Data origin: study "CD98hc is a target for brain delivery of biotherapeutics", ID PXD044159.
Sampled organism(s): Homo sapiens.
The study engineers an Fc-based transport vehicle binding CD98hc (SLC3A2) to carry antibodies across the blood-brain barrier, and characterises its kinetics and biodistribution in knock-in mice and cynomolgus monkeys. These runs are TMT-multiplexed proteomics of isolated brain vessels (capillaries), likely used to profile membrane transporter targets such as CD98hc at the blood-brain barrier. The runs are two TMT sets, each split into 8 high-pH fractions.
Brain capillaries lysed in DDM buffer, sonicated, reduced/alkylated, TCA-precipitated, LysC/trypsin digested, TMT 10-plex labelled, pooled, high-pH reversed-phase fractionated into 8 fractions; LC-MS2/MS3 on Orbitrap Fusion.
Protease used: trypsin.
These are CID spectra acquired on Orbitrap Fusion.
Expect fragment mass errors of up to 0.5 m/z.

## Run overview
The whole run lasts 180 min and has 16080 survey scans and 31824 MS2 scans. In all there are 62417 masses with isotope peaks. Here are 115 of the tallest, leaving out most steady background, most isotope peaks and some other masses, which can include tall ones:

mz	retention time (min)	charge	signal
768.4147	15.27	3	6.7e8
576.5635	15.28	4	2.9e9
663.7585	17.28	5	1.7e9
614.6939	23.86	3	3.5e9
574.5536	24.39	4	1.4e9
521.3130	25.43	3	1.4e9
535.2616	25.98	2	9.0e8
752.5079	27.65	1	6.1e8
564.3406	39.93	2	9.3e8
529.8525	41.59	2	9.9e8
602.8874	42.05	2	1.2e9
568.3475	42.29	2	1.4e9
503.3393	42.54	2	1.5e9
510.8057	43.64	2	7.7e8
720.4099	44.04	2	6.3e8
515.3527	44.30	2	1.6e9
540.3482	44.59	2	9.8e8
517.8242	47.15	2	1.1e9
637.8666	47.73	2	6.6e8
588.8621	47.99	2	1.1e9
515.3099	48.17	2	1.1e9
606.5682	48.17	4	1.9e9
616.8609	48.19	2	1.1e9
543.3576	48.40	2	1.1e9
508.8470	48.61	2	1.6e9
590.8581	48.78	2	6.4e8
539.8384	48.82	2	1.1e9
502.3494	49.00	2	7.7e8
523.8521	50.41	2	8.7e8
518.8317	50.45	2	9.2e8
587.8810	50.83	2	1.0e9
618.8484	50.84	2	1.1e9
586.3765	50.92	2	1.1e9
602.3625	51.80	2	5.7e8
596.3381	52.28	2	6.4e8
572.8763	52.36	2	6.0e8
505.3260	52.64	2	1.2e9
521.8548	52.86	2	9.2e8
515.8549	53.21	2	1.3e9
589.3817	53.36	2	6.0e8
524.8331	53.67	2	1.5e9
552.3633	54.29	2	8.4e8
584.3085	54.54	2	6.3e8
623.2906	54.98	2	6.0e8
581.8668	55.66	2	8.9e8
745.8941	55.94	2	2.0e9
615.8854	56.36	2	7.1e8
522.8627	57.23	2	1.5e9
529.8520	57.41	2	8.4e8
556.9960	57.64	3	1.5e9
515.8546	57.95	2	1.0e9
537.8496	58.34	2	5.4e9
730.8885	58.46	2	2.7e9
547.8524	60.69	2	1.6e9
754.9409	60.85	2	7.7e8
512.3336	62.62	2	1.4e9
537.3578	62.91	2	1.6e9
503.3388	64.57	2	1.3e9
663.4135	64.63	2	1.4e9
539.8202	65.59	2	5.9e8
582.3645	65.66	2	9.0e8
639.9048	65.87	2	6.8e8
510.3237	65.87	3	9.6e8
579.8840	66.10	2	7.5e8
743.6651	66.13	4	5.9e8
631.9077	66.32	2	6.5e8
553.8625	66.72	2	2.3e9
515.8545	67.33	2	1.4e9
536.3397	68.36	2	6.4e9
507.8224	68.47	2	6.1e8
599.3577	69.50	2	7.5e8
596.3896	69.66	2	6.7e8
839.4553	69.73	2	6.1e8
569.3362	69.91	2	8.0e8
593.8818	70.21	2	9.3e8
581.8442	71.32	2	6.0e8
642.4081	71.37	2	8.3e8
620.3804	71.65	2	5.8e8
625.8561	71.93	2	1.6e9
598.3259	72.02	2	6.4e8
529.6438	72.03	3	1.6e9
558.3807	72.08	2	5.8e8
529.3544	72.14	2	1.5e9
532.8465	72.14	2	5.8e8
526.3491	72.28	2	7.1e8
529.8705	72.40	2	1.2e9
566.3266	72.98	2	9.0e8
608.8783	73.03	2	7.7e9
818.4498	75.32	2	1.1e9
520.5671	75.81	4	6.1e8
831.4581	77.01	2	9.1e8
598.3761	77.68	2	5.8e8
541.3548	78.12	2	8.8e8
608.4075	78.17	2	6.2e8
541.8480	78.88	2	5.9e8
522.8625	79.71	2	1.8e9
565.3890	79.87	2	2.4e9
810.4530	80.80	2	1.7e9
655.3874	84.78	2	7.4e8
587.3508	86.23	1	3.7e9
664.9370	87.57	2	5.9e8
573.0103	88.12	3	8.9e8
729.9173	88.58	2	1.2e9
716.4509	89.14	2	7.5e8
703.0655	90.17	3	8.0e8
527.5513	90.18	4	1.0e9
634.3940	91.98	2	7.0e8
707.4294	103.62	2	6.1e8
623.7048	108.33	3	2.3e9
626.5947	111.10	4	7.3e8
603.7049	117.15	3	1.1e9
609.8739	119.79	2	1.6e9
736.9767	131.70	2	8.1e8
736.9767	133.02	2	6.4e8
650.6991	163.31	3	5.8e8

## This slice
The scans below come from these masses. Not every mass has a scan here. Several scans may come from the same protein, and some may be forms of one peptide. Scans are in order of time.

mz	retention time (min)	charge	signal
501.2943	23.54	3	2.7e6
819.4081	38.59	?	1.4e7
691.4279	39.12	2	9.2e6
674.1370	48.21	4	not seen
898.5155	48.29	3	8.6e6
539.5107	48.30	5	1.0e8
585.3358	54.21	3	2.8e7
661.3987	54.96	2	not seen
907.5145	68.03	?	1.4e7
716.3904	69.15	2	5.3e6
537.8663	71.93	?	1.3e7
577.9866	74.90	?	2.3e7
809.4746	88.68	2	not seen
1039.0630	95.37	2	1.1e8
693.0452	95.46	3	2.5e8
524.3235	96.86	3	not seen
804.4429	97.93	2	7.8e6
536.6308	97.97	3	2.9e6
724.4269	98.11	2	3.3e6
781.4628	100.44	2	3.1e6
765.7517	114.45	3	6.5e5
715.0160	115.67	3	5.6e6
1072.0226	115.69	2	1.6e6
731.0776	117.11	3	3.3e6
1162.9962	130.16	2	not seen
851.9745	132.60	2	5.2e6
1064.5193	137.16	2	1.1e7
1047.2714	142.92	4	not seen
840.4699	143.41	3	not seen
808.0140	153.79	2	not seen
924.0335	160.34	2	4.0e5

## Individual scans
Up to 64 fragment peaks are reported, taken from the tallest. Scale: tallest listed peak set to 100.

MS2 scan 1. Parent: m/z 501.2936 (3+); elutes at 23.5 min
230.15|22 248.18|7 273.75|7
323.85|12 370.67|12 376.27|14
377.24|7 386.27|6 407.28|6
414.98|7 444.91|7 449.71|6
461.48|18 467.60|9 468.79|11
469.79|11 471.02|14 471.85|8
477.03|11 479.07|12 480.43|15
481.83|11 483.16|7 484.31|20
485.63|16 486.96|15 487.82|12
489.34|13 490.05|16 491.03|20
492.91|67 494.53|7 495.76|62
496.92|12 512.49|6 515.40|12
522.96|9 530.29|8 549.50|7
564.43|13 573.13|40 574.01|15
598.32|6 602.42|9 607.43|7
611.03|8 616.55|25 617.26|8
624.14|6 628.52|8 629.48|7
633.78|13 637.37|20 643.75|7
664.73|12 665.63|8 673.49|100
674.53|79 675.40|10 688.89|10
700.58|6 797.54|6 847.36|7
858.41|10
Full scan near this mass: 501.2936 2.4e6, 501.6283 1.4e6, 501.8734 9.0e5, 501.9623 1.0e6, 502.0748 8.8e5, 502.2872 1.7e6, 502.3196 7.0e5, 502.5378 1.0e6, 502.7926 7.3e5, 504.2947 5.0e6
Peptide matches:
  (tmt)-SGLSVSSLRPNR - very likely
Source protein: Isoform 2 of Elongation factor 1-delta (EEF1D, P29692-2)
Annotated peaks: 486.96: b(3), 847.36: b(7)

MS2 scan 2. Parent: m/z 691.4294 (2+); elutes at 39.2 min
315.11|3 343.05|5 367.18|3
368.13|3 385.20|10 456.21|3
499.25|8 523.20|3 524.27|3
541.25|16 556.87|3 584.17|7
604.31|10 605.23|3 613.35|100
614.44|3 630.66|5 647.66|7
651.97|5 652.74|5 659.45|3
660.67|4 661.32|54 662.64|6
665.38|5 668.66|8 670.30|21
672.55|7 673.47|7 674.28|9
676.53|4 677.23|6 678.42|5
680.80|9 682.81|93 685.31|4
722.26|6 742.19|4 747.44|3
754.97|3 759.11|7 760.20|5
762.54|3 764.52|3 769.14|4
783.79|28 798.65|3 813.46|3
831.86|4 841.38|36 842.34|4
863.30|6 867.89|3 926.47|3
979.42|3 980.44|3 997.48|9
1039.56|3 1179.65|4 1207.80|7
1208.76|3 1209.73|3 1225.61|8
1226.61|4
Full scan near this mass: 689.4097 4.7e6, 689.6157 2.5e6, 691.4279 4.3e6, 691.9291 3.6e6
Peptide matches:
  (tmt)-LLQQERPIR - near certain
Source protein: Fibrinogen beta chain (FGB, P02675)
Annotated peaks: 315.11: a(1), 367.18: y(3)-H2O, 385.20: y(3), 456.21: b(2), 524.27: y(4)-NH3, 541.25: y(4), 604.31: b(8)^2+, 670.30: y(5), 682.81: parent-H2O^2+, 841.38: b(5), 842.34: b(5) isotope, 926.47: y(7), 979.42: b(6)-H2O, 980.44: b(6)-NH3, 997.48: b(6), 1039.56: y(8), 1179.65: a(8)

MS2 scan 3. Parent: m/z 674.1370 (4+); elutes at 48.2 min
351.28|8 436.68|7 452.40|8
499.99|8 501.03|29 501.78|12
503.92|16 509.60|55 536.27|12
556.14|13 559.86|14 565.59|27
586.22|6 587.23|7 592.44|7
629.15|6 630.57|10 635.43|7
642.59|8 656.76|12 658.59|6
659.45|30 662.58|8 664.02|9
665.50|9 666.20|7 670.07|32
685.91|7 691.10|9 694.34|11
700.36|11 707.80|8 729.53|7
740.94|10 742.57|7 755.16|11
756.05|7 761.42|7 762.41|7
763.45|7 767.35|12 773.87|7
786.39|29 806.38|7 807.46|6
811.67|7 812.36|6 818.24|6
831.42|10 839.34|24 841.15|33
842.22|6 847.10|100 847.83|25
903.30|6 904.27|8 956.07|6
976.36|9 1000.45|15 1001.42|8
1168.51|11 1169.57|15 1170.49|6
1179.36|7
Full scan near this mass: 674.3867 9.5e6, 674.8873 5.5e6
Peptide matches:
  (tmt)-K(tmt)REEAPSLRPAPPPISGGGYR - near certain
Source protein: Fibrinogen beta chain (FGB, P02675)
Annotated peaks: 452.40: y(9)^2+ or y(4), 501.03: y(10)^2+, 536.27: y(11)^2+, 587.23: b(1), 662.58: b(14)^3+ or y(13)^2+, 700.36: b(15)^3+, 767.35: b(18)^3+, 786.39: b(19)^3+, 806.38: y(8), 847.10: y(17)^2+, 847.83: b(11)^2+, 903.30: y(9), 976.36: y(19)^2+, 1000.45: y(10), 1168.51: y(12), 1169.57: b(6), 1170.49: b(6) isotope

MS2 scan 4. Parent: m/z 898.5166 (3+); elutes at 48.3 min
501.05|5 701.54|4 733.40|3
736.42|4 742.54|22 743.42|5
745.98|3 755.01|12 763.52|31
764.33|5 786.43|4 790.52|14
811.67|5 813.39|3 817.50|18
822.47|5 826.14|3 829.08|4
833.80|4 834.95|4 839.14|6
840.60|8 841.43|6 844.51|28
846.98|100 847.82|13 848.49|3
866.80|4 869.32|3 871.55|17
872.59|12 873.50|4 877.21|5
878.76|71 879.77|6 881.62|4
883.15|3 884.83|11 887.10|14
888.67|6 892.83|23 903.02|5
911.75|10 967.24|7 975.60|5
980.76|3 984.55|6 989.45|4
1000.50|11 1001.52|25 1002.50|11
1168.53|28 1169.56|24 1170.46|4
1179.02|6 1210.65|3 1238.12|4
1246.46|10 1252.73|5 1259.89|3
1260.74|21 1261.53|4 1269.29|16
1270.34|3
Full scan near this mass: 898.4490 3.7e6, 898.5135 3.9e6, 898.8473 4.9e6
Same neutral mass as scan 3, in a different charge state and at about the same time. Recurring here: scan 3's y(10), y(12) and y(17)^2+.
Peptide matches:
  (tmt)-K(tmt)REEAPSLRPAPPPISGGGYR - near certain
Source protein: Fibrinogen beta chain (FGB, P02675)
Annotated peaks: 840.60: b(20)^3+, 844.51: a(3), 846.98: y(17)^2+, 887.10: b(12)-H2O^2+, 892.83: parent-H2O^3+, 911.75: y(18)^2+, 1000.50: y(10), 1001.52: b(4), 1002.50: b(4) isotope, 1168.53: y(12)

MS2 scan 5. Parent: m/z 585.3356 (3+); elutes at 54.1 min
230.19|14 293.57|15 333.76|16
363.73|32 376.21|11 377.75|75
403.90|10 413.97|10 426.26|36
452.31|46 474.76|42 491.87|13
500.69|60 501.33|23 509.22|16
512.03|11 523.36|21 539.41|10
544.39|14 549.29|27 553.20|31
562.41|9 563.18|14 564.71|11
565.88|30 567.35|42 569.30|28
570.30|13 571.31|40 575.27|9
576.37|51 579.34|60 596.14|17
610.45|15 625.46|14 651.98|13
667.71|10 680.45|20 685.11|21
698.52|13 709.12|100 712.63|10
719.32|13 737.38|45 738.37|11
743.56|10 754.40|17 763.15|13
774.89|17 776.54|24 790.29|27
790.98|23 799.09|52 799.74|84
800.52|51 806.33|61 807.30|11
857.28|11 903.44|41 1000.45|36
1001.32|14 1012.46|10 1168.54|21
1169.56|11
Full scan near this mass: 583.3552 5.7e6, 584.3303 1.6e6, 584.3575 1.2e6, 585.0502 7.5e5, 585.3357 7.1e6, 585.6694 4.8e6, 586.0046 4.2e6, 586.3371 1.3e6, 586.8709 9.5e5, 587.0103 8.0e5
Compared with scan 3, the neutral mass is about 939.53 Da lighter. The peaks in common include that scan's y(8), y(9), y(10), y(10)^2+ and y(12). Moved by the same mass, divided by the ion's charge: that scan's b(11)^2+ to 377.75 (b(5)^2+ here).
Peptide matches:
  (tmt)-SLRPAPPPISGGGYR - near certain
Source protein: Fibrinogen beta chain (FGB, P02675)
Annotated peaks: 293.57: b(3)^2+, 377.75: b(5)^2+, 403.90: y(8)^2+, 426.26: b(6)^2+, 452.31: y(9)^2+ or y(4), 474.76: b(7)^2+, 491.87: y(10)-H2O^2+, 500.69: y(10)^2+, 509.22: y(5), 523.36: b(8)^2+, 569.30: b(3)-NH3, 570.30: b(3)-NH3 isotope, 579.34: parent-H2O^3+, 596.14: y(6), 651.98: b(11)^2+, 680.45: b(12)^2+, 709.12: b(13)^2+, 719.32: y(14)^2+, 737.38: b(5)-NH3, 738.37: b(5)-NH3 isotope, 754.40: b(5), 790.29: b(14)^2+, 806.33: y(8), 807.30: y(8) isotope, 903.44: y(9), 1000.45: y(10), 1001.32: y(10) isotope, 1168.54: y(12), 1169.56: y(12) isotope

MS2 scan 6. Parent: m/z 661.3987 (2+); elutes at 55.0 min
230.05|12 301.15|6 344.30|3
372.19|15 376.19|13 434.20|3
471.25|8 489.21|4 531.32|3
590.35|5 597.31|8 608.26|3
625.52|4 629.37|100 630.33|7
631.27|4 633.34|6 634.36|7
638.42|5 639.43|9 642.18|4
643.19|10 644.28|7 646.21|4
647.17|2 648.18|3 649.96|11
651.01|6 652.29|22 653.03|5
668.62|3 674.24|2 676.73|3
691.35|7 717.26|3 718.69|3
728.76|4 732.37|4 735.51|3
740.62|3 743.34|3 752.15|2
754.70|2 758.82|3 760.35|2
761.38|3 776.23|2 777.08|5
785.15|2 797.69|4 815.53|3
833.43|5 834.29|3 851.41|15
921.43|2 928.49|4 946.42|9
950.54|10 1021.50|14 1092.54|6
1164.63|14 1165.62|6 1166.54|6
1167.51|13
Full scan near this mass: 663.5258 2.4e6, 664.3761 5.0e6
Peptide matches:
  (tmt)-AAVC(cam)TTLK(tmt) - near certain
Source protein: Phospholipid-transporting ATPase IG (ATP11C, Q8NB49)
Annotated peaks: 301.15: b(1), 372.19: b(2), 376.19: y(1), 471.25: b(3), 489.21: y(2), 590.35: y(3), 631.27: b(4), 652.29: parent-H2O^2+, 691.35: y(4), 732.37: b(5), 851.41: y(5), 928.49: b(7)-H2O, 946.42: b(7), 950.54: y(6), 1021.50: y(7)

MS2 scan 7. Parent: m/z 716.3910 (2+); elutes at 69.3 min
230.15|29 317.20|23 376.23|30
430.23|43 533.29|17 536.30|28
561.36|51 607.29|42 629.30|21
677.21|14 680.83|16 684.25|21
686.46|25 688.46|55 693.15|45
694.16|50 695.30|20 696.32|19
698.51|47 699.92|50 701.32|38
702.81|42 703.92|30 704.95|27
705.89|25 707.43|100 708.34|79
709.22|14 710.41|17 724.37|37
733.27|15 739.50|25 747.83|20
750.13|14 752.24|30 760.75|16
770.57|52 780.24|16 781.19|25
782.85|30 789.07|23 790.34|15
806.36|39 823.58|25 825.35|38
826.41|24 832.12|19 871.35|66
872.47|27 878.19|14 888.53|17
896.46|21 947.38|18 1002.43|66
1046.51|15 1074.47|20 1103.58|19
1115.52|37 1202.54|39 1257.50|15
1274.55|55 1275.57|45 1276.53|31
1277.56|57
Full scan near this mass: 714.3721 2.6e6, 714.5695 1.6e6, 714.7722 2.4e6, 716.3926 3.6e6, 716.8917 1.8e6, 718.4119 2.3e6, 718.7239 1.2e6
Peptide matches:
  (tmt)-SLMYTAC(cam)K(tmt) - near certain
Source protein: Soluble lamin-associated protein of 75 kDa (FAM169A, Q9Y6X4)
Annotated peaks: 317.20: b(1), 376.23: y(1), 430.23: b(2), 533.29: a(3), 536.30: y(2), 561.36: b(3), 607.29: y(3), 707.43: parent-H2O^2+, 708.34: y(4), 709.22: y(4) isotope, 724.37: b(4), 825.35: b(5), 826.41: b(5) isotope, 871.35: y(5), 872.47: y(5) isotope, 896.46: b(6), 1002.43: y(6), 1115.52: y(7)

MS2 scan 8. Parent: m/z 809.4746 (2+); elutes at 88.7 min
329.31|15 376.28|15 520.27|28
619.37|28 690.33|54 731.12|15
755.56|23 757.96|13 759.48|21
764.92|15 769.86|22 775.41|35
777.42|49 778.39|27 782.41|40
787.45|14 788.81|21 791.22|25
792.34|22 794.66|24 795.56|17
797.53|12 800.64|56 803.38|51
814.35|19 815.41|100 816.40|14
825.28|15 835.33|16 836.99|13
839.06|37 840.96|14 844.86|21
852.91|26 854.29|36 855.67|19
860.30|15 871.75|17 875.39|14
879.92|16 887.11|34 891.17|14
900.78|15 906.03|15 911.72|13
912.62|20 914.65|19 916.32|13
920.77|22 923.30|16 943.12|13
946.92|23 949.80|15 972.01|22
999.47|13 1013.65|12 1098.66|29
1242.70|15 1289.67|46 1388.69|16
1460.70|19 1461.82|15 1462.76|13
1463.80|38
Peptide matches:
  (tmt)-VSC(cam)NIPVVSGK(tmt) - near certain
Source protein: Fibrinogen beta chain (FGB, P02675)
Annotated peaks: 329.31: b(1), 376.28: y(1), 520.27: y(3), 619.37: y(4), 690.33: b(4), 800.64: parent-H2O^2+, 803.38: b(5), 815.41: y(6), 816.40: y(6) isotope, 999.47: b(7), 1098.66: b(8), 1242.70: b(10), 1289.67: y(10)

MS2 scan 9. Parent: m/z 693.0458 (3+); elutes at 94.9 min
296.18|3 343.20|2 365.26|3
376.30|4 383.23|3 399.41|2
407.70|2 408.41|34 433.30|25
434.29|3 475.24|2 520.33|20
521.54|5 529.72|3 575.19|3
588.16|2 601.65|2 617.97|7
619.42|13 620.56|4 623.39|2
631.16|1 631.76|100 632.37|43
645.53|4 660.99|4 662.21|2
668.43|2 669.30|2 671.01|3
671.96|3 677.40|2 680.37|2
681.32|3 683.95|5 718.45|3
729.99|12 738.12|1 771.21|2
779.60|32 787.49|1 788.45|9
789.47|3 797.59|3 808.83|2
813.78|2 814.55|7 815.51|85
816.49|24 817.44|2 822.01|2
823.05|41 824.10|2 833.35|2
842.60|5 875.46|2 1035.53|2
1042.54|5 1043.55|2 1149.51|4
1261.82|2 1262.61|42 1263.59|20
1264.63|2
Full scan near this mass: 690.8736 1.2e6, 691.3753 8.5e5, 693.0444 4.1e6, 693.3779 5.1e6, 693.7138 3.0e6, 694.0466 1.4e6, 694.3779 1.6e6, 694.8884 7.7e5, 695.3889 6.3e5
Compared with scan 8, this peptide measures about 459.18 Da heavier. The peaks in common include that scan's y(1), y(3), y(4) and y(6). Moved by the same mass: scan 8's b(1) to 788.45 (b(5) here), b(4) to 1149.51 (b(8) here), b(5) to 1262.61 (b(9) here).
Peptide matches:
  (tmt)-TPC(cam)TVSC(cam)NIPVVSGK(tmt) - near certain
Source protein: Fibrinogen beta chain (FGB, P02675)
Annotated peaks: 376.30: y(1), 408.41: y(6)^2+, 433.30: y(2), 434.29: y(2) isotope, 520.33: y(3), 575.19: b(8)^2+, 619.42: y(4), 620.56: y(4) isotope, 631.76: b(9)^2+, 645.53: y(10)^2+, 680.37: b(10)^2+, 718.45: y(5), 729.99: b(11)^2+, 779.60: b(12)^2+, 788.45: b(5), 789.47: b(5) isotope, 797.59: y(6)-H2O, 815.51: y(6), 816.49: y(6) isotope, 823.05: b(13)^2+, 842.60: b(14)-H2O^2+, 875.46: b(6), 1035.53: b(7), 1042.54: y(8), 1043.55: y(8) isotope, 1149.51: b(8), 1262.61: b(9), 1263.59: b(9) isotope

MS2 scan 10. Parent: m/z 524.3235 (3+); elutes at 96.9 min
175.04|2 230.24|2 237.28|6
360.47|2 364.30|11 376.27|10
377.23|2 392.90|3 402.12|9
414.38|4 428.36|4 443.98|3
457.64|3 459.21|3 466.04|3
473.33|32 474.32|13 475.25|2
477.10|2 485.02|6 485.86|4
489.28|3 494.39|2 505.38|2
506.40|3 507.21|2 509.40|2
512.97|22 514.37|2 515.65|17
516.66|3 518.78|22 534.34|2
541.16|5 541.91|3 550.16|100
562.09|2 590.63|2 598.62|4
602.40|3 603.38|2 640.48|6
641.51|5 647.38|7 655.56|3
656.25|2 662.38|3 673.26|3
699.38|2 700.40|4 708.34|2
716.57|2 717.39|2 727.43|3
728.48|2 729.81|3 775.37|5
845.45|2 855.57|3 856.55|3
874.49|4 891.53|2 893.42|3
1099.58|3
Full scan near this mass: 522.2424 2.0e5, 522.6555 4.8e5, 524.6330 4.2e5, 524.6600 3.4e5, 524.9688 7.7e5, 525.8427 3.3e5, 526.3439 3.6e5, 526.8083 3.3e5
Peptide matches:
  (tmt)-ILALSQNEPK(tmt) - near certain
Source protein: Soluble lamin-associated protein of 75 kDa (FAM169A, Q9Y6X4)
Annotated peaks: 364.30: b(5)^2+, 376.27: y(1), 377.23: y(1) isotope, 473.33: y(2), 474.32: y(2) isotope, 509.40: b(3)-H2O, 550.16: b(8)^2+, 602.40: y(3), 640.48: b(4), 727.43: b(5), 855.57: b(6)

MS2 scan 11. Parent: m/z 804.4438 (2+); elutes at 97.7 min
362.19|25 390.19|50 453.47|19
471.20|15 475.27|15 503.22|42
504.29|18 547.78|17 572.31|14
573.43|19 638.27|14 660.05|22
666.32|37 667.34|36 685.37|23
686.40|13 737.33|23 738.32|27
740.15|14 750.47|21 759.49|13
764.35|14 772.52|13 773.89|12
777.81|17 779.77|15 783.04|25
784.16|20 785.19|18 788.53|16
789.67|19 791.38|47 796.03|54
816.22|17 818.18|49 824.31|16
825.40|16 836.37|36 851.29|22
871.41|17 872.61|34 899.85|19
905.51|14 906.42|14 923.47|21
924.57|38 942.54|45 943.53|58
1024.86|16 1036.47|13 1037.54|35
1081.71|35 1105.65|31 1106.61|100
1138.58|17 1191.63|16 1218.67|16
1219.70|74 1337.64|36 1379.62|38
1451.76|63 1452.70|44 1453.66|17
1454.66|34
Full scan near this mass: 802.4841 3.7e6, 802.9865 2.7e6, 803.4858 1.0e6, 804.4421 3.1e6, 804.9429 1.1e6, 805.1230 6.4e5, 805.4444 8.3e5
Peptide matches:
  (tmt)-C(cam)LYASVLTAQPR - near certain
Source protein: Elongation factor 2 (EEF2, P13639)
Annotated peaks: 362.19: a(1), 390.19: b(1), 471.20: y(4), 475.27: a(2), 503.22: b(2), 504.29: b(2) isotope, 572.31: y(5), 638.27: a(3), 666.32: b(3), 685.37: y(6), 686.40: y(6) isotope, 737.33: b(4), 824.31: b(5), 871.41: y(8), 905.51: b(6)-H2O, 923.47: b(6), 942.54: y(9), 1036.47: b(7), 1105.65: y(10), 1218.67: y(11)

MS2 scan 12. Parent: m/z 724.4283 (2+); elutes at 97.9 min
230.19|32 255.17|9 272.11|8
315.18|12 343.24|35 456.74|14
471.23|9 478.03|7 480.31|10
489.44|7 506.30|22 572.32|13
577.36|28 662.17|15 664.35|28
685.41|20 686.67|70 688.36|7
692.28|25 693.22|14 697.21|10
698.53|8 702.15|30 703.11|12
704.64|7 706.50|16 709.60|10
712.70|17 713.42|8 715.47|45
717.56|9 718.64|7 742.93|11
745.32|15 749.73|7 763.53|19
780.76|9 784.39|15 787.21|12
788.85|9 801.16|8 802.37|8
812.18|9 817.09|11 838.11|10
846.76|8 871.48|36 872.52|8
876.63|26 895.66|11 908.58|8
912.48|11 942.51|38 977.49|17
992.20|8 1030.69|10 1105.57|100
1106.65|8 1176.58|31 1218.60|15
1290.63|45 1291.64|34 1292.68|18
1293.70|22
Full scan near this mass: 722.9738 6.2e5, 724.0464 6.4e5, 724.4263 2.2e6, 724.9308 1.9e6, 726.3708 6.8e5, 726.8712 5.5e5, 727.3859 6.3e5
Relative to scan 11, the neutral mass is about 160.03 Da lighter. The peaks in common include that scan's y(4), y(5), y(6), y(8), y(9) and y(10). Moved by the same mass: that scan's b(2) to 343.24 (b(1) here), b(3) to 506.30 (b(2) here), b(4) to 577.36 (b(3) here), b(5) to 664.35 (b(4) here), b(6) to 763.53 (b(5) here).
Peptide matches:
  (tmt)-LYASVLTAQPR - near certain
Source protein: Elongation factor 2 (EEF2, P13639)
Annotated peaks: 255.17: y(2)-NH3, 272.11: y(2), 315.18: a(1), 343.24: b(1), 471.23: y(4), 506.30: b(2), 572.32: y(5), 577.36: b(3), 664.35: b(4), 685.41: y(6), 715.47: parent-H2O^2+, 763.53: b(5), 784.39: y(7), 871.48: y(8), 872.52: y(8) isotope, 876.63: b(6), 942.51: y(9), 977.49: b(7), 1030.69: b(8)-H2O, 1105.57: y(10), 1106.65: y(10) isotope, 1176.58: b(9)

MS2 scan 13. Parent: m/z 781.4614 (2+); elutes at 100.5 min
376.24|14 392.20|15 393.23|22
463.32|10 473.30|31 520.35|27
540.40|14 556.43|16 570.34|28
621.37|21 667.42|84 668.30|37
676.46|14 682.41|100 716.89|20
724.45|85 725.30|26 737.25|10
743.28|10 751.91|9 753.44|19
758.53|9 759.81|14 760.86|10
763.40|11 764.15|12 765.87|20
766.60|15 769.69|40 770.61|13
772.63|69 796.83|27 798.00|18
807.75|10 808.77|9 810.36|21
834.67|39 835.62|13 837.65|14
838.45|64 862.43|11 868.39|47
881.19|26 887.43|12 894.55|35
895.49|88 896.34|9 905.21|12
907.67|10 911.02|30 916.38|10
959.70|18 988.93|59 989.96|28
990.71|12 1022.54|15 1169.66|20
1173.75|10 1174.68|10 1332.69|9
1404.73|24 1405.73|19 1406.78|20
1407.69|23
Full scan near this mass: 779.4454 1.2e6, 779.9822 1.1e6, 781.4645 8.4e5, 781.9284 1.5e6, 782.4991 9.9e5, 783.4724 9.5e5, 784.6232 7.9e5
Peptide matches:
  (tmt)-YFQGLGPPPK(tmt) - near certain
Source protein: Interferon regulatory factor 9 (IRF9, Q00978)
Annotated peaks: 376.24: y(1), 393.23: b(1), 473.30: y(2), 540.40: b(2), 570.34: y(3), 667.42: y(4), 724.45: y(5), 772.63: parent-H2O^2+, 837.65: y(6), 838.45: b(5), 894.55: y(7), 895.49: b(6), 896.34: b(6) isotope, 1022.54: y(8), 1169.66: y(9)

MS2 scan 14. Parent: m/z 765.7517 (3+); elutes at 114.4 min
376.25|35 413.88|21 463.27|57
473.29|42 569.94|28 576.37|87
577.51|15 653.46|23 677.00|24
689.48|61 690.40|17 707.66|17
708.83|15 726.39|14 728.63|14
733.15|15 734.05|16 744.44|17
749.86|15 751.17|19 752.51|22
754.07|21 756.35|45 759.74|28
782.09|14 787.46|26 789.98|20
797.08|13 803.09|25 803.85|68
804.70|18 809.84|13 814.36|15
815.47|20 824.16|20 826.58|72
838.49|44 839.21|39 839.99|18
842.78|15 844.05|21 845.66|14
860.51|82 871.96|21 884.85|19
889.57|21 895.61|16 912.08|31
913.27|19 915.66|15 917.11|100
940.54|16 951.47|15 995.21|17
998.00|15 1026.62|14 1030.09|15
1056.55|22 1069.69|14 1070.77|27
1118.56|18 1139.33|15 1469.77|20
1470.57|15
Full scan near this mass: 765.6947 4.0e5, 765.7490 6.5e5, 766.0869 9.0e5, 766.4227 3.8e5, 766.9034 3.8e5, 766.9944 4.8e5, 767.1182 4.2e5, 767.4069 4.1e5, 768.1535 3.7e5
Peptide matches:
  (tmt)-GFTSASTQEMTVHLLSK(tmt) - very likely
Source protein: Protein furry homolog-like (FRYL, O94915)
Annotated peaks: 376.25: y(1), 413.88: y(5)^2+, 463.27: y(2), 569.94: b(9)^2+, 576.37: y(3), 577.51: y(3) isotope, 677.00: b(11)-H2O^2+, 689.48: y(4), 690.40: y(4) isotope, 726.39: b(12)-H2O^2+, 759.74: parent-H2O^3+, 803.85: b(13)^2+, 826.58: y(5), 860.51: b(14)^2+, 871.96: y(14)-H2O^2+, 917.11: b(15)^2+, 951.47: b(16)-H2O^2+, 1026.62: y(7), 1469.77: b(12)

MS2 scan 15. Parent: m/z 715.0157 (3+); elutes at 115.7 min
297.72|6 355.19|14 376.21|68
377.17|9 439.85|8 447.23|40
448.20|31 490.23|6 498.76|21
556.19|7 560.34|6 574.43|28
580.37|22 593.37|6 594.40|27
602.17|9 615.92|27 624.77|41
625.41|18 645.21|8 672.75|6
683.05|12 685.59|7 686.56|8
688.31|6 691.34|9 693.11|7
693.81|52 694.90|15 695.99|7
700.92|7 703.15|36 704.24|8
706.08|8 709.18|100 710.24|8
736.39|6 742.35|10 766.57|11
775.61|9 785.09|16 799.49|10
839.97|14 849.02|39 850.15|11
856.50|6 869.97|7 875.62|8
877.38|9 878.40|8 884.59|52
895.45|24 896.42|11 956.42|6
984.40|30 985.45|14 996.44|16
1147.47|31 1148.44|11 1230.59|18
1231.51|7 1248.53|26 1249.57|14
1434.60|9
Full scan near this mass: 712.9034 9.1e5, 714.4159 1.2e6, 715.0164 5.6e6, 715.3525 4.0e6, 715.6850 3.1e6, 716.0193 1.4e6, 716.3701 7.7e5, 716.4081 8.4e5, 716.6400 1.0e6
Peptide matches:
  (tmt)-YYWGGQYTWDM(ox)AK(tmt) - near certain
Source protein: Fibrinogen beta chain (FGB, P02675)
Annotated peaks: 297.72: y(3)^2+, 355.19: y(4)^2+, 376.21: y(1), 377.17: y(1) isotope, 447.23: y(2), 498.76: y(6)^2+, 556.19: b(2), 574.43: b(7)^2+, 580.37: y(7)^2+, 594.40: y(3), 615.92: b(8)-H2O^2+, 624.77: b(8)^2+, 672.75: y(9)^2+, 691.34: y(4)-H2O, 742.35: b(3), 766.57: b(10)-H2O^2+, 775.61: b(10)^2+, 839.97: b(11)-H2O^2+, 849.02: b(11)^2+, 856.50: b(5), 877.38: y(5)-H2O, 884.59: b(12)^2+, 895.45: y(5), 896.42: y(5) isotope, 984.40: b(6), 985.45: b(6) isotope, 996.44: y(6), 1147.47: b(7), 1148.44: b(7) isotope, 1248.53: b(8), 1249.57: b(8) isotope, 1434.60: b(9)

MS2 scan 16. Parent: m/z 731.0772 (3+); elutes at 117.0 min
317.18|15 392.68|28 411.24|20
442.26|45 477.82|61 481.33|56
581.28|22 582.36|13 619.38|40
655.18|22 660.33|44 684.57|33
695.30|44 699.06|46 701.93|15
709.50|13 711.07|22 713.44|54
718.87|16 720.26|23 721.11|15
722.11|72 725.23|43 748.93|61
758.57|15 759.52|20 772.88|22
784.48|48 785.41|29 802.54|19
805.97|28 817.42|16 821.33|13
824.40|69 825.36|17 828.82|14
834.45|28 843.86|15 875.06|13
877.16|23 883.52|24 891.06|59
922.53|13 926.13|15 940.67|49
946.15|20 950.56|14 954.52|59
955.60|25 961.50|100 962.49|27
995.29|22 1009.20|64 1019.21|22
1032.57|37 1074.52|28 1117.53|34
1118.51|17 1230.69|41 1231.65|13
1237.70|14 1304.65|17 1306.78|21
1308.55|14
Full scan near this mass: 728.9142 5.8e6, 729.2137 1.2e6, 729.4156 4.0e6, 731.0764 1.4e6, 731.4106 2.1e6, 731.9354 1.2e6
Peptide matches:
  (tmt)-QILEAVAYLHENGIVHR - near certain
Source protein: Calcium/calmodulin-dependent protein kinase type IV (CAMK4, Q16566)
Annotated peaks: 411.24: y(3), 481.33: y(8)^2+, 581.28: y(5), 619.38: y(10)^2+, 655.18: y(11)^2+, 684.57: b(10)^2+, 695.30: y(6), 713.44: b(4), 725.23: parent-H2O^3+, 748.93: b(11)^2+, 784.48: b(5), 785.41: b(5) isotope, 805.97: b(12)^2+, 824.40: y(7), 825.36: y(7) isotope, 834.45: b(13)^2+, 883.52: b(6), 891.06: b(14)^2+, 940.67: b(15)^2+, 954.52: b(7), 955.60: b(7) isotope, 961.50: y(8), 962.49: y(8) isotope, 1009.20: b(16)^2+, 1074.52: y(9), 1117.53: b(8), 1118.51: b(8) isotope, 1230.69: b(9), 1231.65: b(9) isotope, 1237.70: y(10), 1308.55: y(11)

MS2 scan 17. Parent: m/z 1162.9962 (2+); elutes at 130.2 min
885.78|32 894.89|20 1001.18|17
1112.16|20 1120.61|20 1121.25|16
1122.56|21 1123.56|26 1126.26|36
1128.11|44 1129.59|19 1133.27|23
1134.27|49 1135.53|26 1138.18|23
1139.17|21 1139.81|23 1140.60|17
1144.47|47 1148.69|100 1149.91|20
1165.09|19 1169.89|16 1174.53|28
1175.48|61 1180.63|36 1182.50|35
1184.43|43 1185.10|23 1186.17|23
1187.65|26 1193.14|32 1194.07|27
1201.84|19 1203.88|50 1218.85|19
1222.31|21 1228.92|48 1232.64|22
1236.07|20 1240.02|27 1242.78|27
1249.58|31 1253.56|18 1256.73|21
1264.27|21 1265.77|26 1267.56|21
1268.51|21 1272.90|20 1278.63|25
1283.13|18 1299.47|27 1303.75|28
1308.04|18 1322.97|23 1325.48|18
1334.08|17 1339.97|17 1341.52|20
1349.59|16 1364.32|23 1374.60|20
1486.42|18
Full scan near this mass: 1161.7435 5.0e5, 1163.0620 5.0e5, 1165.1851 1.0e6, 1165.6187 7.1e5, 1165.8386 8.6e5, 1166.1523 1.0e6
Peptide matches: none found

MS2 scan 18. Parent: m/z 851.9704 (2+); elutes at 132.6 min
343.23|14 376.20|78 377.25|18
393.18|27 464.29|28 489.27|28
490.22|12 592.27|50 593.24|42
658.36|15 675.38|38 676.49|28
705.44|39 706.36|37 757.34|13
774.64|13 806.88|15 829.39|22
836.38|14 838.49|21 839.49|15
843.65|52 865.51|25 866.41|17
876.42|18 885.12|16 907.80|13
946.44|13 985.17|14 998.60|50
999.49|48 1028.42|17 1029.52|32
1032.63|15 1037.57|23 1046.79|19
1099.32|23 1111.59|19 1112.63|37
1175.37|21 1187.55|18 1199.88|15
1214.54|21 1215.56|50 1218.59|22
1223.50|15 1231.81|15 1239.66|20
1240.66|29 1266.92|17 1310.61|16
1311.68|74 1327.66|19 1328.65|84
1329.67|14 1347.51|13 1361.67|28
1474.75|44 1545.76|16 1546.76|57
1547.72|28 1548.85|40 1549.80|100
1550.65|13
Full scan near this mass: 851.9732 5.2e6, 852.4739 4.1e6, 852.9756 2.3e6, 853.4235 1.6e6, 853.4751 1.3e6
Peptide matches:
  (tmt)-YAQIC(cam)YWIK(tmt) - near certain
Source protein: Serine protease 23 (PRSS23, O95084)
Annotated peaks: 376.20: y(1), 377.25: y(1) isotope, 393.18: b(1), 464.29: b(2), 489.27: y(2), 490.22: y(2) isotope, 592.27: b(3), 658.36: y(3)-NH3, 675.38: y(3), 705.44: b(4), 838.49: y(4), 839.49: y(4) isotope, 865.51: b(5), 866.41: b(5) isotope, 998.60: y(5), 1028.42: b(6), 1111.59: y(6), 1214.54: b(7), 1239.66: y(7), 1310.61: y(8) or b(8)-NH3, 1327.66: b(8)

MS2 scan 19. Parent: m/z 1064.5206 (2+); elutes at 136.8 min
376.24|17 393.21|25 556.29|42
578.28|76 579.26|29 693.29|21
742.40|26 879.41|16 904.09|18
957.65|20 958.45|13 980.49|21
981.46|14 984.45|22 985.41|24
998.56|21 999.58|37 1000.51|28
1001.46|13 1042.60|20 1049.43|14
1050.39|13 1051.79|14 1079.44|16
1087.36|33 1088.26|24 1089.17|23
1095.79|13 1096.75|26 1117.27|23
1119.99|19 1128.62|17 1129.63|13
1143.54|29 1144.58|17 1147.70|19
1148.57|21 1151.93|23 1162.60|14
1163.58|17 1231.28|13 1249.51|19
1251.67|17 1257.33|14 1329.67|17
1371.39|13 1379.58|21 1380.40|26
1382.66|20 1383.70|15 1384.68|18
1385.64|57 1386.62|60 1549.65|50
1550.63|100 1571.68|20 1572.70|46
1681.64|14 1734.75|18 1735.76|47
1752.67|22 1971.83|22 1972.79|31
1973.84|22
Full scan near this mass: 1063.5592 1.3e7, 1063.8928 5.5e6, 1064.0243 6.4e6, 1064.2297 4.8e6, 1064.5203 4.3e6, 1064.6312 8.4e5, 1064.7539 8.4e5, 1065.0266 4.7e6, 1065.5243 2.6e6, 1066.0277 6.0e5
Against scan 15, this peptide measures about 15.00 Da lighter. The peaks in common include that scan's b(2), b(3) and y(1).
Peptide matches:
  (tmt)-YYWGGQ(deam)YTWDMAK(tmt) - very likely
Source protein: Fibrinogen beta chain (FGB, P02675)
Annotated peaks: 376.24: y(1), 393.21: b(1), 556.29: b(2), 578.28: y(3), 579.26: y(3) isotope, 693.29: y(4), 742.40: b(3), 879.41: y(5), 980.49: y(6), 981.46: y(6) isotope, 985.41: b(6), 1143.54: y(7), 1144.58: y(7) isotope, 1148.57: b(7), 1249.51: b(8), 1329.67: y(9), 1386.62: y(10), 1550.63: b(10), 1572.70: y(11), 1681.64: b(11), 1734.75: b(12)-H2O, 1735.76: y(12), 1752.67: b(12)

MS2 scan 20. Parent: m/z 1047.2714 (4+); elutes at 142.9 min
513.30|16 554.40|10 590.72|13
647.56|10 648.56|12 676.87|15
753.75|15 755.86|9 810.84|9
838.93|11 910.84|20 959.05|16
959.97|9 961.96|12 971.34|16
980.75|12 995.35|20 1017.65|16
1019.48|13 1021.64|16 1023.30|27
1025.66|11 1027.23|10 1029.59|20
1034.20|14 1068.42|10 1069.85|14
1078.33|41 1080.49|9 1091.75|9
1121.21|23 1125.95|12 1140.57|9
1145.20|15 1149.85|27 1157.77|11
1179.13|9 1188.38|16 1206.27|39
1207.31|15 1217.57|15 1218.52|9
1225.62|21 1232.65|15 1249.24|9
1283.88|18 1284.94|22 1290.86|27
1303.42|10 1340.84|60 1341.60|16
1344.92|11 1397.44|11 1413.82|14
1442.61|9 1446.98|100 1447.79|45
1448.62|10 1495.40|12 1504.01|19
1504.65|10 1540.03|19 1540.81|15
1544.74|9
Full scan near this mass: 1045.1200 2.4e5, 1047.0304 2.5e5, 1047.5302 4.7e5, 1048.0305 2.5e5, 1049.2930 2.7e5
Peptide matches:
  (tmt)-APDAGGC(cam)LHADPDLGVLC(cam)PTGC(cam)QLQ(deam)EALLQQERPIR - long shot
  (tmt)-APDAGGC(cam)LHADPDLGVLC(cam)PTGC(cam)Q(deam)LQEALLQQERPIR - long shot
  (tmt)-APDAGGC(cam)LHADPDLGVLC(cam)PTGC(cam)QLQEALLQQ(deam)ERPIR - long shot
  (tmt)-APDAGGC(cam)LHADPDLGVLC(cam)PTGC(cam)QLQEALLQ(deam)QERPIR - long shot
These differ only in where the modification sits.
Source protein: Fibrinogen beta chain (FGB, P02675)
Annotated peaks (best match): 513.30: b(3), 838.93: b(15)^2+, 971.34: b(8), 1069.85: y(18)^2+, 1149.85: y(19)^2+, 1206.27: y(20)^2+, 1232.65: b(22)^2+, 1340.84: y(23)^2+, 1446.98: y(25)^2+, 1504.65: y(26)^2+, 1540.03: y(27)^2+

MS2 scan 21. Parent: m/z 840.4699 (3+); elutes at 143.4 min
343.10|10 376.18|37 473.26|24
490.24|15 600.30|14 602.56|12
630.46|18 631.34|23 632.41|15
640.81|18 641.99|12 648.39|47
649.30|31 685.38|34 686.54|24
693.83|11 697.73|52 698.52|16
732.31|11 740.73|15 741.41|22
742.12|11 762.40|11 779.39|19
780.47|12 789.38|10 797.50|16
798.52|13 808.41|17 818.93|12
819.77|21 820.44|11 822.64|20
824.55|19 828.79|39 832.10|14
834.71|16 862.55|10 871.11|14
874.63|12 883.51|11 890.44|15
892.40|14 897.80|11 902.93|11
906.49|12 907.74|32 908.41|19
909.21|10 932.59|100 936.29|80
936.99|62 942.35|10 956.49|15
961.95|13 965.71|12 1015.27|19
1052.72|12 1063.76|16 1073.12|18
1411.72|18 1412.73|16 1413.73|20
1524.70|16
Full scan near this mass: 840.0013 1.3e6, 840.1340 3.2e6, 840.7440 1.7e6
Peptide matches:
  (tmt)-LTLQPVDNSTISLQMGTNK(tmt) with an M+1 precursor - long shot
  (tmt)-LTLQPVDN(deam)STISLQMGTNK(tmt) - long shot
  (tmt)-LTLQPVDNSTISLQ(deam)MGTNK(tmt) - long shot
Source protein: Calponin-3 (CNN3, Q15417), if the peptide is right
Annotated peaks (best match): 343.10: b(1) or b(4)^2+, 376.18: y(1), 473.26: y(2)-NH3, 490.24: y(2), 631.34: y(4)-NH3, 640.81: b(10)-H2O^2+, 648.39: y(4), 685.38: b(4), 762.40: y(5)-NH3 or y(12)^2+, 779.39: y(5), 780.47: y(5) isotope, 797.50: b(13)-H2O^2+, 890.44: y(6)-NH3, 936.29: b(15)^2+, 1015.27: b(17)^2+, 1411.72: b(11), 1412.73: b(11) isotope

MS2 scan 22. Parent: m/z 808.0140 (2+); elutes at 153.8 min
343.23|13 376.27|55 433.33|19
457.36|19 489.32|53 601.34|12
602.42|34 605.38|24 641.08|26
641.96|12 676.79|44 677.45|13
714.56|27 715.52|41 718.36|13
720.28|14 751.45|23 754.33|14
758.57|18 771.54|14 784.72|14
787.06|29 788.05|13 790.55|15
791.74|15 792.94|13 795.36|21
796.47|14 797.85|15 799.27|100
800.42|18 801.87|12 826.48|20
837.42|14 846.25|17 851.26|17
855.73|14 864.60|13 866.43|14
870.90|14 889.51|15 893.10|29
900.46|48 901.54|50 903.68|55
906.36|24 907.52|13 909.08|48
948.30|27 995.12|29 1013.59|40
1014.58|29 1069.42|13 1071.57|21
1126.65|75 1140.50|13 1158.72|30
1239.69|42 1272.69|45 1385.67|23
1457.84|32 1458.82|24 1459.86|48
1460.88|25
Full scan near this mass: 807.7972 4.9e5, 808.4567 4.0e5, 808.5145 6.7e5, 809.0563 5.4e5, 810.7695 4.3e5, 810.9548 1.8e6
Peptide matches:
  (tmt)-LNSGLGQ(deam)LILK(tmt) - near certain
Source protein: Actin-binding LIM protein 1 (ABLIM1, O14639)
Annotated peaks: 343.23: b(1), 376.27: y(1), 457.36: b(2), 489.32: y(2), 601.34: b(4), 602.42: y(3), 715.52: y(4), 754.33: b(6)-NH3, 771.54: b(6), 799.27: parent-H2O^2+, 900.46: b(7), 901.54: y(6), 1013.59: b(8), 1071.57: y(8), 1126.65: b(9), 1158.72: y(9), 1239.69: b(10), 1272.69: y(10)

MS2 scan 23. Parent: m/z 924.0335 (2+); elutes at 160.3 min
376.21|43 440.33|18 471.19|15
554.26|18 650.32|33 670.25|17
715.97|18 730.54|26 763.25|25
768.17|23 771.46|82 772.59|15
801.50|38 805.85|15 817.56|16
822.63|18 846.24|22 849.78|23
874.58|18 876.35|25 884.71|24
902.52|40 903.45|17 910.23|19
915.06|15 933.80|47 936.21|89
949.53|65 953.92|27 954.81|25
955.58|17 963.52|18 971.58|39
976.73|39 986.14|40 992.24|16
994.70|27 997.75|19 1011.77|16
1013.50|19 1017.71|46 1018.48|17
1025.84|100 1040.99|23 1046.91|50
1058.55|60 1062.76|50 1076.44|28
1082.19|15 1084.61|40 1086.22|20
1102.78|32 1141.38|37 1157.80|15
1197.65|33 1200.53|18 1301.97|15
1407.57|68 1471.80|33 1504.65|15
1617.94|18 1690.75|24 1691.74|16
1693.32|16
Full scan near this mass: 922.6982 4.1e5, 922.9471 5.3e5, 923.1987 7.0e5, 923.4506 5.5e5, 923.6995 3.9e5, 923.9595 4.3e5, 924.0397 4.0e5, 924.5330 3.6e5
Peptide matches:
  (tmt)-C(cam)MELISLPLANK(tmt) - near certain
Source protein: Rabenosyn-5 (RBSN, Q9H1K0)
Annotated peaks: 376.21: y(1), 650.32: b(3), 763.25: b(4), 771.46: y(5), 772.59: y(5) isotope, 876.35: b(5), 915.06: parent-H2O^2+, 963.52: b(6), 971.58: y(7), 1058.55: b(7)-H2O, 1076.44: b(7), 1084.61: y(8), 1197.65: y(9), 1471.80: b(11)

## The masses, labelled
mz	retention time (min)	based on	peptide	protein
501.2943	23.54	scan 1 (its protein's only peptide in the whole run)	(tmt)-SGLSVSSLRPNR	EEF1D (rests on one peptide)
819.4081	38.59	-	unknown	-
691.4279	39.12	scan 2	(tmt)-LLQQERPIR	FGB
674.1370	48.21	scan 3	(tmt)-K(tmt)REEAPSLRPAPPPISGGGYR	FGB
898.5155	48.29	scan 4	(tmt)-K(tmt)REEAPSLRPAPPPISGGGYR	FGB
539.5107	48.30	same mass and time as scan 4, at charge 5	(tmt)-K(tmt)REEAPSLRPAPPPISGGGYR	FGB
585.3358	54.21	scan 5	(tmt)-SLRPAPPPISGGGYR	FGB
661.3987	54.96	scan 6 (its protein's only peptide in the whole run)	(tmt)-AAVC(cam)TTLK(tmt)	ATP11C (rests on one peptide)
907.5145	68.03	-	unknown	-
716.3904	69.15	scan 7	(tmt)-SLMYTAC(cam)K(tmt)	FAM169A
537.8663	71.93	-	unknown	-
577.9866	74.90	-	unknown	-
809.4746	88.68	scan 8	(tmt)-VSC(cam)NIPVVSGK(tmt)	FGB
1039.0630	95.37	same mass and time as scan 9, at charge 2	(tmt)-TPC(cam)TVSC(cam)NIPVVSGK(tmt)	FGB
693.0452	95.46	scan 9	(tmt)-TPC(cam)TVSC(cam)NIPVVSGK(tmt)	FGB
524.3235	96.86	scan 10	(tmt)-ILALSQNEPK(tmt)	FAM169A
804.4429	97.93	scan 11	(tmt)-C(cam)LYASVLTAQPR	EEF2
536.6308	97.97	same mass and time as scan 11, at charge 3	(tmt)-C(cam)LYASVLTAQPR	EEF2
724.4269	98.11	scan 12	(tmt)-LYASVLTAQPR	EEF2
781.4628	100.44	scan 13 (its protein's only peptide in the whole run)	(tmt)-YFQGLGPPPK(tmt)	IRF9 (rests on one peptide)
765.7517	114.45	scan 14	(tmt)-GFTSASTQEMTVHLLSK(tmt)	FRYL
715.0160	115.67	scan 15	(tmt)-YYWGGQYTWDM(ox)AK(tmt)	FGB
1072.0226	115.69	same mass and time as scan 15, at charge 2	(tmt)-YYWGGQYTWDM(ox)AK(tmt)	FGB
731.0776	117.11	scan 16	(tmt)-QILEAVAYLHENGIVHR	CAMK4
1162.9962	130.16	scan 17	unknown	-
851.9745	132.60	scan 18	(tmt)-YAQIC(cam)YWIK(tmt)	PRSS23
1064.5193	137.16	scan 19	(tmt)-YYWGGQ(deam)YTWDMAK(tmt)	FGB
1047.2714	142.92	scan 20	(tmt)-APDAGGC(cam)LHADPDLGVLC(cam)PTGC(cam)QLQ(deam)EALLQQERPIR (site uncertain)	FGB
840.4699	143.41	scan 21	(tmt)-LTLQPVDNSTISLQMGTNK(tmt) with an M+1 precursor (only a guess)	CNN3, if the peptide is right
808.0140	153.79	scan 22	(tmt)-LNSGLGQ(deam)LILK(tmt)	ABLIM1
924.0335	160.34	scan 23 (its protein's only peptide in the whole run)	(tmt)-C(cam)MELISLPLANK(tmt)	RBSN (rests on one peptide)

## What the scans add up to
- Scans 2, 3, 4, 5, 8, 9, 15, 19 and 20: 7 peptides of Fibrinogen beta chain (FGB, P02675). These scans cover residues 52-72, 89-124, 225-239 and 446-458 of its 491 residues.
- Scans 7 and 10: 2 peptides of Soluble lamin-associated protein of 75 kDa (FAM169A, Q9Y6X4). These scans cover residues 219-226 and 265-274 of its 670 residues.
- Scans 11 and 12: 2 peptides of Elongation factor 2 (EEF2, P13639). These scans cover residues 728-739 of its 858 residues.